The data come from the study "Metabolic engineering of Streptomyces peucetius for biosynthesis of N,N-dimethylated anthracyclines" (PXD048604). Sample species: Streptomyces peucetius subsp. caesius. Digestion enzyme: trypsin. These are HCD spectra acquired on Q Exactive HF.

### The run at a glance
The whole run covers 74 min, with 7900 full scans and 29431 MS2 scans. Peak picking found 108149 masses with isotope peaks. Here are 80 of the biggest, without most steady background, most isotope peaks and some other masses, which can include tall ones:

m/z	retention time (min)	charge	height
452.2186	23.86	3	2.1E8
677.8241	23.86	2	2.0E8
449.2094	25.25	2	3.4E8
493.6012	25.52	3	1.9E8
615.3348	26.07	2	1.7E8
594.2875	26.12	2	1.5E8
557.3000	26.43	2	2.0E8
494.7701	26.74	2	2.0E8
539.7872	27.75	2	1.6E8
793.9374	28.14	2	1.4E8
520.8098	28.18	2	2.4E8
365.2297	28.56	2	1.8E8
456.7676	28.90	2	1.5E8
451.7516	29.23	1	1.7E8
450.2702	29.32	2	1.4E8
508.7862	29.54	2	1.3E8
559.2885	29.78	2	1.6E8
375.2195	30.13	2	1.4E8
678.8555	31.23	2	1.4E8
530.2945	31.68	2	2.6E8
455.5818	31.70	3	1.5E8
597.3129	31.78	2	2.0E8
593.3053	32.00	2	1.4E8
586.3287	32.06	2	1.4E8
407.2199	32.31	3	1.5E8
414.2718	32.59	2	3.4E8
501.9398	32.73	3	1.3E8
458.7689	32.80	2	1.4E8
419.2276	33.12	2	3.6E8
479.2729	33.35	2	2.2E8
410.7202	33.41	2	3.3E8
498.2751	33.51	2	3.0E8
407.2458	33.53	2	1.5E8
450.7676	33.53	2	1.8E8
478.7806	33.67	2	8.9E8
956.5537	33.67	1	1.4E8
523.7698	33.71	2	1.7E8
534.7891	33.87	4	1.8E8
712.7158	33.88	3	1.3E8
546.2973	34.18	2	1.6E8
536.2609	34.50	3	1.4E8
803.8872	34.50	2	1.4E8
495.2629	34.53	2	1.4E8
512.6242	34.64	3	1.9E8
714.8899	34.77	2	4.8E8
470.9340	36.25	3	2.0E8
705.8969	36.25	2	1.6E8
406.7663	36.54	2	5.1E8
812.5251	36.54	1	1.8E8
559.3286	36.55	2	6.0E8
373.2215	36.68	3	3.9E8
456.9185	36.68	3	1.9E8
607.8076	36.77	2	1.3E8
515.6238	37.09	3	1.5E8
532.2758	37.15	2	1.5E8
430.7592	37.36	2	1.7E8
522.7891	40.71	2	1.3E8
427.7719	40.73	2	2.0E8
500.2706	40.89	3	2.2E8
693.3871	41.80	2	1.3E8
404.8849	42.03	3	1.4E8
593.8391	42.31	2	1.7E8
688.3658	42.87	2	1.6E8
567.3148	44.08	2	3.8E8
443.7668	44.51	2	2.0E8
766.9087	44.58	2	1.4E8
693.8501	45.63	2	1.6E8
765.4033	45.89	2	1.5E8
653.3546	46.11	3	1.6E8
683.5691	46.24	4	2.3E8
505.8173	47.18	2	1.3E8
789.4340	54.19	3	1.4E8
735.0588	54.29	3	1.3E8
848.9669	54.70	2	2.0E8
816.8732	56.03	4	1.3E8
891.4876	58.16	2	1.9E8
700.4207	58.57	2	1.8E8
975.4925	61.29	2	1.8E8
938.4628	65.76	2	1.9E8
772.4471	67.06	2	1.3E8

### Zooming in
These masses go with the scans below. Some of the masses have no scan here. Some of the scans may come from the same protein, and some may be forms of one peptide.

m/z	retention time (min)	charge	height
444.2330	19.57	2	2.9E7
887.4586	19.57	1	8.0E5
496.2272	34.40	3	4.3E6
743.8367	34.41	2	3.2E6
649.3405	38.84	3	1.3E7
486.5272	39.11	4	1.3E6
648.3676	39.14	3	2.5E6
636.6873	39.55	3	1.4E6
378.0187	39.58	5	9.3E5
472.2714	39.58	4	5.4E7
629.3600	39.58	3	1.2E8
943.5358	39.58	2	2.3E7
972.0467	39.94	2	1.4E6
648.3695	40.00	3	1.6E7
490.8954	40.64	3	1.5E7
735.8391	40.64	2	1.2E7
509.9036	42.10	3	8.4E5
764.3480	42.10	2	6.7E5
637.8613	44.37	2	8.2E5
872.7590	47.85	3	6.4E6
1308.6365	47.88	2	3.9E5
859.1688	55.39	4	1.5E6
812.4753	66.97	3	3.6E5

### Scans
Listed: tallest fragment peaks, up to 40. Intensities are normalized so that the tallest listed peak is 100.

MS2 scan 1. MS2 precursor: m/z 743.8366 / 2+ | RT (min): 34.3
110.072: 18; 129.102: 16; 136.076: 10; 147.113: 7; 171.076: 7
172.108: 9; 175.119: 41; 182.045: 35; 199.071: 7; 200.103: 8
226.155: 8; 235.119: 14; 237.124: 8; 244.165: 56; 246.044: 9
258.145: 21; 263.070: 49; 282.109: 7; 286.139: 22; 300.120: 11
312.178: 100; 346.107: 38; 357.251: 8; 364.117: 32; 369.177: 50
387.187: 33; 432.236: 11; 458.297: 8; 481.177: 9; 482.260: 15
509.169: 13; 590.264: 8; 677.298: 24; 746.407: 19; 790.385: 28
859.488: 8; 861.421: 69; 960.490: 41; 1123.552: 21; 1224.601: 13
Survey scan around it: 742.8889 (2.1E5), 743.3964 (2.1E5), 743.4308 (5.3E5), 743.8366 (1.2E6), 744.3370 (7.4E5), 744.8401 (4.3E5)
Marked peaks:
y1 +R 175.119
y2 +H 312.178
y4 +YD 590.264
y5 +S 677.298
y6 +L 790.385
y7 +A 861.421
y8 +V 960.490
y9 +Y 1123.552
y10 +T 1224.601
b2 +DM(ox) 263.070
b3 +T 364.117
b2-CH4SO 199.071
b3-CH4SO 300.120
b3-H2O 346.107
b4-H2O 509.169
imm H 110.072
imm Y 136.076
Proposed peptides:
* DM(ox)TYVALSYDHR (99%)

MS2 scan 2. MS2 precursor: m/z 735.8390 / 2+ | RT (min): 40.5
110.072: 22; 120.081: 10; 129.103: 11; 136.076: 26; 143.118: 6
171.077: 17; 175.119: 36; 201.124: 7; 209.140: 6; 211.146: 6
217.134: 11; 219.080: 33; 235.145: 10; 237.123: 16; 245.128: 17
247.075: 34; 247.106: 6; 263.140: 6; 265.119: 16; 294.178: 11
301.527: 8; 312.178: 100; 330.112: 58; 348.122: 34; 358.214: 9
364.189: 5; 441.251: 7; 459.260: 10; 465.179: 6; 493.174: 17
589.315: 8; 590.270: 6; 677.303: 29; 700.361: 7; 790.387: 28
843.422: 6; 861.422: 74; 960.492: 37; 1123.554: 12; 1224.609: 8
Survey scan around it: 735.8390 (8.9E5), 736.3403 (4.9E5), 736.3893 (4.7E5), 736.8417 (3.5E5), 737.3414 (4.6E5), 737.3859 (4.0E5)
Against scan 1, this peptide measures about 16.00 Da lighter. Shared peaks include that scan's y2, y4, y5, y6, y7, y8, y9 and y10. Moved by the same mass: scan 1's b2 to 247.075, b3 to 348.122.
Marked peaks:
y1 +R 175.119
y2 +H 312.178
y4 +YD 590.270
y5 +S 677.303
y6 +L 790.387
y7 +A 861.422
y8 +V 960.492
y9 +Y 1123.554
y10 +T 1224.609
b2 +DM 247.075
b3 +T 348.122
b3-H2O 330.112
b4-H2O 493.174
a2 219.080
int. LS 201.124
int. YV-CO 235.145
int. TY-CO 237.123
int. YV 263.140
int. TY 265.119
int. TYV 364.189
imm H 110.072
imm Y 136.076
Proposed peptides:
* DMTYVALSYDHR (99%)

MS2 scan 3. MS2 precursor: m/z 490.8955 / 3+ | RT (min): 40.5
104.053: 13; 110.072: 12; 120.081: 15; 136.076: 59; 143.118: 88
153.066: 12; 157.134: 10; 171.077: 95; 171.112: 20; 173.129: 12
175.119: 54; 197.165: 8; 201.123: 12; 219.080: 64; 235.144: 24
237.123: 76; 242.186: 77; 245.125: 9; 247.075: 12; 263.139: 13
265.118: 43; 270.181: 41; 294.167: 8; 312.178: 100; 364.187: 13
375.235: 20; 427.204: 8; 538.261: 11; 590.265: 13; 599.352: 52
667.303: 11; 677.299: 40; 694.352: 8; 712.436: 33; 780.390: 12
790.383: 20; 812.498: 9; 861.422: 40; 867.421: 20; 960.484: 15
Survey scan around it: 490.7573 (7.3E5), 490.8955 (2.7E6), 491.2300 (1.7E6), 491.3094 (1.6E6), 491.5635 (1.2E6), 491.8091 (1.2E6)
Same neutral mass as scan 2, at another charge and at about the same time. The peaks in common include scan 2's b2, y1, y2, y4, y5, y6, y7 and y8.
Marked peaks:
y1 +R 175.119
y2 +H 312.178
y3 +D 427.204
y4 +Y 590.265
y5 +S 677.299
y6 +L 790.383
y7 +A 861.422
y8 +V 960.484
b2 +DM 247.075
y2-H2O 294.167
a2 219.080
int. TYV 364.187
imm M 104.053
imm H 110.072
imm Y 136.076
Proposed peptides:
* DMTYVALSYDHR (99%)

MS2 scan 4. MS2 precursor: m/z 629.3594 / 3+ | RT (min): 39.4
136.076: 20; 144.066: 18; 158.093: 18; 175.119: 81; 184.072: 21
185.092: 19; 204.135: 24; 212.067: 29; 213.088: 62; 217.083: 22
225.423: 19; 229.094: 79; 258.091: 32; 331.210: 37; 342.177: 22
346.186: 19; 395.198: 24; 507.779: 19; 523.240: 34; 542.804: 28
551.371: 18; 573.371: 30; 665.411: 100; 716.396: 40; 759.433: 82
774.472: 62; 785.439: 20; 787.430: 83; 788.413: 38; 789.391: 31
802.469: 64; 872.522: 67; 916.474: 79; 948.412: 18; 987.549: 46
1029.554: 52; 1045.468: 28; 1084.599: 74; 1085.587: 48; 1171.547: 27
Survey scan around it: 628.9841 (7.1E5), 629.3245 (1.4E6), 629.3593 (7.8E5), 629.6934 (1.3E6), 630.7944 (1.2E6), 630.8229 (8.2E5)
Marked peaks:
y1 +R 175.119
y5 573.371
y7 +GE 759.433
y8 +L 872.522
y9 +D 987.549
y10 +P 1084.599
y10(2+) 542.804
b5 551.371
b6 +N 665.411
b7 +H 802.469
b9(2+) +PD 507.779
y1-NH3 158.093
b7-NH3 785.439
a7 774.472
Proposed peptides:
* RPVVVNHPDLGETIAIR (99%)
Looks chimeric with: NNLEAAEEIVR [z=2] - b2 229.094, b3 342.177, y6 716.396, y7 787.430, y8 916.474, y9 1029.554

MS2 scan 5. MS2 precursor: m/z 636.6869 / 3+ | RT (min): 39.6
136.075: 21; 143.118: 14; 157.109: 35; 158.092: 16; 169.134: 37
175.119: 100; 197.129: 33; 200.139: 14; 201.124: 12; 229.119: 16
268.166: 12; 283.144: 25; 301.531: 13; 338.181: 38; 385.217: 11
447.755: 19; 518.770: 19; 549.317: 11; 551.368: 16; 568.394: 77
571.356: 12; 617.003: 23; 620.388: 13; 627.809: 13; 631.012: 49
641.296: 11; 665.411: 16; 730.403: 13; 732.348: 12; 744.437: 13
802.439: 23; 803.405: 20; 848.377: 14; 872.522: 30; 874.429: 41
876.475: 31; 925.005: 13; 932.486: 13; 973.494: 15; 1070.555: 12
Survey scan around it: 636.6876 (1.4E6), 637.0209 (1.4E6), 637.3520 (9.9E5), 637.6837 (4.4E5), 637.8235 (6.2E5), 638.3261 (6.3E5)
Marked peaks:
y1 +R 175.119
y8(2+) 447.755
y16(2+) 876.475
b5 551.368
b6 +N 665.411
y1-H2O 157.109
y1-NH3 158.092
parent-NH3(3+) 631.012
Proposed peptides:
* RPVVVNHPDLGETIAIR with a sodium ion in place of a proton (+21.982 Da) (unlocalised) (40%)

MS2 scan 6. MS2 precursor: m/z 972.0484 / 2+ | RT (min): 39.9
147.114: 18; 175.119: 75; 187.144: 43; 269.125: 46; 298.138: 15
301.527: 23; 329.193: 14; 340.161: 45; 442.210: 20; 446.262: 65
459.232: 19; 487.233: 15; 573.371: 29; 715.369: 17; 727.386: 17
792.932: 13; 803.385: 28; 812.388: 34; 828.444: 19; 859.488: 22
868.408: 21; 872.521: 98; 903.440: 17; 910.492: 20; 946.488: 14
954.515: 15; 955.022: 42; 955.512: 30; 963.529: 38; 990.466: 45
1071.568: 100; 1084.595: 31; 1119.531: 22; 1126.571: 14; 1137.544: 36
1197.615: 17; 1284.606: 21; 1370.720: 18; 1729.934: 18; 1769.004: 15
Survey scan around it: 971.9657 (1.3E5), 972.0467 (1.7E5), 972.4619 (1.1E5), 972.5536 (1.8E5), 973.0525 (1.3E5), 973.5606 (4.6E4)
Marked peaks:
y1 +R 175.119
y5 573.371
y8 +LGE 872.521
y10 +PD 1084.595
b7 859.488
b9 +PD 1071.568
b12 +LGE 1370.720
b14(2+) +TI 792.932
b15(2+) +A 828.444
b13-H2O(2+) 727.386
parent-NH3(2+) 963.529
Proposed peptides:
* RPVVVNH(cam)PDLGETIAIR (15%)
* (cam)-RPVVVNHPDLGETIAIR (15%)

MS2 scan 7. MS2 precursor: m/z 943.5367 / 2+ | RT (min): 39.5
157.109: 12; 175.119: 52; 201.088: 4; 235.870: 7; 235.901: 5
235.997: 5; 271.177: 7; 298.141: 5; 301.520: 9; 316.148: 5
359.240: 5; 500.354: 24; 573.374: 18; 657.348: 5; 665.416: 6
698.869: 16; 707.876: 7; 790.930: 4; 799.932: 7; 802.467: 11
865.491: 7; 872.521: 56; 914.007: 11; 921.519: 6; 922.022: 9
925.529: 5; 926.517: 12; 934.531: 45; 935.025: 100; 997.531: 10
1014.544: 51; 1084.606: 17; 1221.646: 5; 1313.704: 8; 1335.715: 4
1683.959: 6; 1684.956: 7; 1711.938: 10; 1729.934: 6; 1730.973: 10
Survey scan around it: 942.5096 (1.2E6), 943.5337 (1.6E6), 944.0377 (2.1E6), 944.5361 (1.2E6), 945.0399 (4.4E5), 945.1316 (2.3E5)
Same neutral mass as scan 4, at another charge and at about the same time. The peaks in common include that scan's b6, b7, y1, y5, y8 and y10.
Marked peaks:
y1 +R 175.119
y3 +AI 359.240
y5 +TI 573.374
y8 +LGE 872.521
y10 +PD 1084.606
y11 +H 1221.646
y12 +N 1335.715
y16 1729.934
y16(2+) 865.491
b6 665.416
b7 +H 802.467
b9 +PD 1014.544
b12 +LGE 1313.704
b12(2+) 657.348
b13(2+) +T 707.876
b15(2+) +IA 799.932
b16 +I 1711.938
y1-H2O 157.109
y2-NH3 271.177
b9-NH3 997.531
b13-H2O(2+) 698.869
b15-H2O(2+) 790.930
a16 1683.959
parent-H2O(2+) 934.531
parent-NH3(2+) 935.025
a16 isotope 1684.956
Proposed peptides:
* RPVVVNHPDLGETIAIR (99%)

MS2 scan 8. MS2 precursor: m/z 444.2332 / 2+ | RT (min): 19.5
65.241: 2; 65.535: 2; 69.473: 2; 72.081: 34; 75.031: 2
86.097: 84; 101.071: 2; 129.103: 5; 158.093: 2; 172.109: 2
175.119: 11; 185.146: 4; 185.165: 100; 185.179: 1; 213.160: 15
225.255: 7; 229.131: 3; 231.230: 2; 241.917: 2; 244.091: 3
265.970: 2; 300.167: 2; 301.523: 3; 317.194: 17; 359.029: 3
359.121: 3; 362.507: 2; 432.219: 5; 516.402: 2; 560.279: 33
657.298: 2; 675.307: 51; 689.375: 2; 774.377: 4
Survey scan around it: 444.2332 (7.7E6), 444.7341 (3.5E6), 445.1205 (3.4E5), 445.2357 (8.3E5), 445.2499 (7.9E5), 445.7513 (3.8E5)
Marked peaks:
y1 +R 175.119
y3 +AA 317.194
y4 +D 432.219
y6 +GA 560.279
y7 +D 675.307
y8 +V 774.377
b2 +LV 213.160
y1-NH3 158.093
y2-NH3 229.131
y3-NH3 300.167
y7-H2O 657.298
a2 185.165
int. DGA 244.091
int. DGAD 359.121
imm V 72.081
imm L/I 86.097
Proposed peptides:
* LVDGADAAR (99%)

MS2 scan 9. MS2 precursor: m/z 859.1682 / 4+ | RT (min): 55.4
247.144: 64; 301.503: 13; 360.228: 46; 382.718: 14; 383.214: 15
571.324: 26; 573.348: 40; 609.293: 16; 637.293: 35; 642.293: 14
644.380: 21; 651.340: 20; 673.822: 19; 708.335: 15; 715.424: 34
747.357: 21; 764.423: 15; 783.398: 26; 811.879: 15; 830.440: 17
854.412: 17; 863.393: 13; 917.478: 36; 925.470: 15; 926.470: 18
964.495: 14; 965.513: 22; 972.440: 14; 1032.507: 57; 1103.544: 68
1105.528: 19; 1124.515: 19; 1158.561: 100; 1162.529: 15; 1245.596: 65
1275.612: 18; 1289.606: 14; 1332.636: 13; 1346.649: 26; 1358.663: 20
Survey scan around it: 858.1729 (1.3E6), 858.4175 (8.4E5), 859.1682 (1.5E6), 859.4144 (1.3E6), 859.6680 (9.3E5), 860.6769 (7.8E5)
Marked peaks: -
Proposed peptides: unknown

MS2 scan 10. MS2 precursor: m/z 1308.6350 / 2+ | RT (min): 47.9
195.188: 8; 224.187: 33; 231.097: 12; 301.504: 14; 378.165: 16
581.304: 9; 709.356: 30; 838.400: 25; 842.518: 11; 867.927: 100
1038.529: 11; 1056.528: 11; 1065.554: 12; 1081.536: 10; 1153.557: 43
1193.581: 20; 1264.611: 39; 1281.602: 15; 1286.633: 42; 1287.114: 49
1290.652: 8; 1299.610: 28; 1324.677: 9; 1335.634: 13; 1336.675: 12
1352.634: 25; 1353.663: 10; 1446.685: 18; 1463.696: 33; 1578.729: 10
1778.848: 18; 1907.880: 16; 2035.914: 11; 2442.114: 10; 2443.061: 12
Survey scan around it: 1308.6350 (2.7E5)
Marked peaks:
y5 581.304
y6 +Q 709.356
y7 +E 838.400
y11 1264.611
y12 +A 1335.634
y13 +Q 1463.696
y14 +D 1578.729
y15(2+) +R 867.927
y20(2+) 1193.581
b2 +TE 231.097
b3 +F 378.165
b8 1038.529
b9 +D 1153.557
b10 +Q 1281.602
b11 +A 1352.634
b15 1778.848
b16 +E 1907.880
b17 +Q 2035.914
b21 2442.114
y13-NH3 1446.685
parent-H2O(2+) 1299.610
Proposed peptides:
* TEFLYLDRDQAPTVEEQTAAYR (99%)

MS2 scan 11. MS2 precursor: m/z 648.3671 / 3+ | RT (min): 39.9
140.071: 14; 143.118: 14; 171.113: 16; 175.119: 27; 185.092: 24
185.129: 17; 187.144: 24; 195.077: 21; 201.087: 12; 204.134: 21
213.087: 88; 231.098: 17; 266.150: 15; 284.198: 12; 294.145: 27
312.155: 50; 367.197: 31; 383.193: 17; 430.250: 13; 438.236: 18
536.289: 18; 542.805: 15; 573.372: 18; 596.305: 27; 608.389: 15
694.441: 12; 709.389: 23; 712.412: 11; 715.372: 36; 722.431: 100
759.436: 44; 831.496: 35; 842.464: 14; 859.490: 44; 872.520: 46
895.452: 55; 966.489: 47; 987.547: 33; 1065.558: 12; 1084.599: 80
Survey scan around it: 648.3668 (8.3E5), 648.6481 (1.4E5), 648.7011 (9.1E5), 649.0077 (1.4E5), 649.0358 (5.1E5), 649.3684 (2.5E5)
Marked peaks:
y1 +R 175.119
y5 573.372
y7 +GE 759.436
y8 +L 872.520
y9 +D 987.547
y10 +P 1084.599
y10(2+) 542.805
b5 608.389
b6 +N 722.431
b7 +H 859.490
b7(2+) 430.250
b9(2+) +PD 536.289
b7-NH3 842.464
a6 694.441
a7 831.496
int. LG-CO 143.118
int. LG 171.113
int. PD-CO 185.092
int. IA 185.129
int. PD 213.087
int. ET 231.098
int. PDLG 383.193
Proposed peptides:
* (cam)-RPVVVNHPDLGETIAIR (35%)

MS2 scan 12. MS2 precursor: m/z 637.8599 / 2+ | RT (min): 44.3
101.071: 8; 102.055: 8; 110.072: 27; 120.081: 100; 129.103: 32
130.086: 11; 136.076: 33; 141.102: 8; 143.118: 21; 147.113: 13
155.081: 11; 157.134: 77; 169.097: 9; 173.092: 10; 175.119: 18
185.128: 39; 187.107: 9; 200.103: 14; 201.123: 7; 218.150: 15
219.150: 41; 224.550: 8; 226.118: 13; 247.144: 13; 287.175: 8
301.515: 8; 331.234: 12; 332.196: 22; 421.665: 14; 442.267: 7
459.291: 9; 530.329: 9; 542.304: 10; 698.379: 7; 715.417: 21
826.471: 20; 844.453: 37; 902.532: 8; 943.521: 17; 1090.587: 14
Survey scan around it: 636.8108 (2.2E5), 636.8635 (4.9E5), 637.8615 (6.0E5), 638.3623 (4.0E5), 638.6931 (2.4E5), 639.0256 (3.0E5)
Marked peaks:
y1 +K 147.113
y2 +A 218.150
y3 +L 331.234
y4 +Q 459.291
y5 +A 530.329
y8 +ENA 844.453
y9 +V 943.521
y10 +F 1090.587
b2 +AI 185.128
b3 +F 332.196
y1-H2O 129.103
y1-NH3 130.086
y2-NH3 201.123
y4-NH3 442.267
y7-NH3 698.379
a2 157.134
int. AQ 200.103
int. FV-CO 219.150
int. FV 247.144
imm Q 101.071
imm E 102.055
imm F 120.081
Proposed peptides:
* AIFVENAAQLAK (99%)

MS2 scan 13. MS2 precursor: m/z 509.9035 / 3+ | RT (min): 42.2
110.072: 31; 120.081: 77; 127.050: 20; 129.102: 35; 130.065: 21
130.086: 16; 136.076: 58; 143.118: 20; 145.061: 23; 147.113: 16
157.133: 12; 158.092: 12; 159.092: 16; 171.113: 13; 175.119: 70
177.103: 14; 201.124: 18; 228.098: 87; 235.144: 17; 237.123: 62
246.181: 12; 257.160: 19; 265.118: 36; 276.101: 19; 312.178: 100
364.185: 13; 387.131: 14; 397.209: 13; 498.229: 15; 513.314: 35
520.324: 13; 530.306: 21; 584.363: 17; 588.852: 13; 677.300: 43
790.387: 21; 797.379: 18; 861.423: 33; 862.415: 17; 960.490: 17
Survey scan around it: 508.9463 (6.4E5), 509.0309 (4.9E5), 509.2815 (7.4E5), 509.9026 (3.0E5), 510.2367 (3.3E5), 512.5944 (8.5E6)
Marked peaks:
y1 +R 175.119
y2 +H 312.178
y5 +SYD 677.300
y6 +L 790.387
y7 +A 861.423
y8 +V 960.490
y1-NH3 158.092
b3-H2O 387.131
a1 145.061
a2 276.101
int. TYV 364.185
imm H 110.072
imm Y 136.076
Proposed peptides:
* (cam)-DMTYVALSYDHR (45%)
* DM(cam)TYVALSYDHR (15%)
* D(cam)MTYVALSYDHR (10%)

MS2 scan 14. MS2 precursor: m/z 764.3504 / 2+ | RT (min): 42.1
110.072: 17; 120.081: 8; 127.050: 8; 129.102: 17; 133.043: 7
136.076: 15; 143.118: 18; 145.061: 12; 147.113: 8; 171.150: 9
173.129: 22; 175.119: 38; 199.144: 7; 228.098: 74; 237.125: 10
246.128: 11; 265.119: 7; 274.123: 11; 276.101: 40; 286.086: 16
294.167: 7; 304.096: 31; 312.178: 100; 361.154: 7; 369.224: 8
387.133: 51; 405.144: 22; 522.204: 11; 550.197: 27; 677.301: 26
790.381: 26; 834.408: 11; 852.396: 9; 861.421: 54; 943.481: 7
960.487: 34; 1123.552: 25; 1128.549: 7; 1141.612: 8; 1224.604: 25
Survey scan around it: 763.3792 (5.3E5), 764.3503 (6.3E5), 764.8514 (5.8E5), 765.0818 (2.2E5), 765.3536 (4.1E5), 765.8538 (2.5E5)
Marked peaks:
y1 +R 175.119
y2 +H 312.178
y5 +SYD 677.301
y6 +L 790.381
y7 +A 861.421
y8 +V 960.487
y9 +Y 1123.552
y10 +T 1224.604
b2 +DM(cam) 304.096
b3 +T 405.144
y2-H2O 294.167
b2-H2O 286.086
b3-H2O 387.133
b4-H2O 550.197
a2 276.101
int. TY-CO 237.125
int. TY 265.119
imm H 110.072
imm Y 136.076
Proposed peptides:
* DM(cam)TYVALSYDHR (35%)
* (cam)-DMTYVALSYDHR (30%)
* D(cam)MTYVALSYDHR (5%)

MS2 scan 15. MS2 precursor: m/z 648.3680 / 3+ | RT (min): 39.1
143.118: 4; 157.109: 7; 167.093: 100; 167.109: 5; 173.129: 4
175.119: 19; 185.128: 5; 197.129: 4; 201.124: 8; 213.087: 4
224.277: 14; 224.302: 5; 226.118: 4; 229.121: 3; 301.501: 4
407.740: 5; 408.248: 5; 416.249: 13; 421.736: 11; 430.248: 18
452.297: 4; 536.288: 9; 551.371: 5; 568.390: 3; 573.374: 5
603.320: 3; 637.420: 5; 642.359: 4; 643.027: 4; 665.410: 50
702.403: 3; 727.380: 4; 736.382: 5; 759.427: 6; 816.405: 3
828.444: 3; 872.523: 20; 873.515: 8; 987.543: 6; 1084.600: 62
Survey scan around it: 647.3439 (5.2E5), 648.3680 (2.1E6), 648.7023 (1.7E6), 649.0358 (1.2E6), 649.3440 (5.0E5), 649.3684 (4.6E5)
Compared with scan 7, this peptide measures about 57.02 Da heavier. Shared peaks include that scan's b6, y1, y5, y8 and y10. Shifted by that mass, divided by the ion's charge: that scan's b13(2+) to 736.382, b15(2+) to 828.444.
Marked peaks:
y1 +R 175.119
y5 573.374
y6 +E 702.403
y7 +G 759.427
y8 +L 872.523
y9 +D 987.543
y10 +P 1084.600
b4 452.297
b5 +V 551.371
b6 +N 665.410
b7(2+) +H(cam) 430.248
b9(2+) +PD 536.288
b13(2+) 736.382
b15(2+) +IA 828.444
y1-H2O 157.109
b7-NH3(2+) 421.736
b13-H2O(2+) 727.380
parent-H2O(3+) 642.359
int. IA 185.128
int. PV 197.129
int. PD 213.087
Proposed peptides:
* RPVVVNH(cam)PDLGETIAIR (90%)

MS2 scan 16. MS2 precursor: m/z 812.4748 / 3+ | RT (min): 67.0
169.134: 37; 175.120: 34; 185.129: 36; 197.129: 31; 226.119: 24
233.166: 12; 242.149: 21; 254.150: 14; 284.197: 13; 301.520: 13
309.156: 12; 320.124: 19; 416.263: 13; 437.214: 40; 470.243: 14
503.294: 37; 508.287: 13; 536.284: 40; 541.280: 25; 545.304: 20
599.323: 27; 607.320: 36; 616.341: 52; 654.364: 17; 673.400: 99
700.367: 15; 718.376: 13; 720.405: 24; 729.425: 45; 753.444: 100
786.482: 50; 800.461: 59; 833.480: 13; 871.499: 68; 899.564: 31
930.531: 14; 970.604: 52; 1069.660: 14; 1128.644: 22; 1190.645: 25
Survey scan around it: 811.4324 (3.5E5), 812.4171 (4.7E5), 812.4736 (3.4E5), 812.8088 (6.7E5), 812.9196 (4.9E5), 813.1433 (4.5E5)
Marked peaks:
y1 +R 175.120
y5 503.294
y7 +GI 673.400
y8 +L 786.482
y9 +I 899.564
y10 +A 970.604
y15(2+) 753.444
b3 +GAL 242.149
b7 718.376
b9 +IV 930.531
b7-H2O 700.367
int. VAI 284.197
int. PPN 309.156
int. PPNQ 437.214
int. PPNQV 536.284
int. PPNQVA 607.320
Proposed peptides:
* GALFDTIIVPPNQVAILGIGATVR (90%)

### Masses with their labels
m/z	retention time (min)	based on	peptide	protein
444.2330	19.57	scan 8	LVDGADAAR	sucB
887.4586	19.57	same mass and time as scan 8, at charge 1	LVDGADAAR	sucB
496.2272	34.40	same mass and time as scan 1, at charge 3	DM(ox)TYVALSYDHR	sucB
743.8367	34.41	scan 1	DM(ox)TYVALSYDHR	sucB
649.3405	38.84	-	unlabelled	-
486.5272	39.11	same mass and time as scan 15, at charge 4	RPVVVNH(cam)PDLGETIAIR	sucB
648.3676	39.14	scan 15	RPVVVNH(cam)PDLGETIAIR	sucB
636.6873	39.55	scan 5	RPVVVNHPDLGETIAIR and a sodium ion in place of a proton (+21.982 Da), position not fixed by the fragments (only a guess)	sucB, if the peptide is right
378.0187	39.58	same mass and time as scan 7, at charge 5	RPVVVNHPDLGETIAIR	sucB
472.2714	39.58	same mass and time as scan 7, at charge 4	RPVVVNHPDLGETIAIR	sucB
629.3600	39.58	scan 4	RPVVVNHPDLGETIAIR	sucB
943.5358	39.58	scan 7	RPVVVNHPDLGETIAIR	sucB
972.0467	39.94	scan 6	RPVVVNH(cam)PDLGETIAIR (only a guess)	sucB, if the peptide is right
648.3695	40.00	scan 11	(cam)-RPVVVNHPDLGETIAIR (only a guess)	sucB, if the peptide is right
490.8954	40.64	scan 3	DMTYVALSYDHR	sucB
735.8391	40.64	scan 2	DMTYVALSYDHR	sucB
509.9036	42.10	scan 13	(cam)-DMTYVALSYDHR (only a guess)	sucB, if the peptide is right
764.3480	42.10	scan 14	DM(cam)TYVALSYDHR (only a guess)	sucB, if the peptide is right
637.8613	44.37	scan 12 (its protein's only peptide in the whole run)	AIFVENAAQLAK	AMP-dependent synthetase/ligase (A0ABY6IHH5) (rests on one peptide)
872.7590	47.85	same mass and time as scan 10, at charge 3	TEFLYLDRDQAPTVEEQTAAYR	-
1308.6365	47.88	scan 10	TEFLYLDRDQAPTVEEQTAAYR	-
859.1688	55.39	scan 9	unlabelled	-
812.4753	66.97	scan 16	GALFDTIIVPPNQVAILGIGATVR	sucB

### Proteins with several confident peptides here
- Scans 1, 2, 3, 4, 7, 8, 15 and 16: 4 peptides of Dihydrolipoamide acetyltransferase component of pyruvate dehydrogenase complex (sucB, A0ABY6I6W8). These scans cover residues 526-587 of its 607 residues. Scans 5, 6, 11, 13 and 14 may belong here too.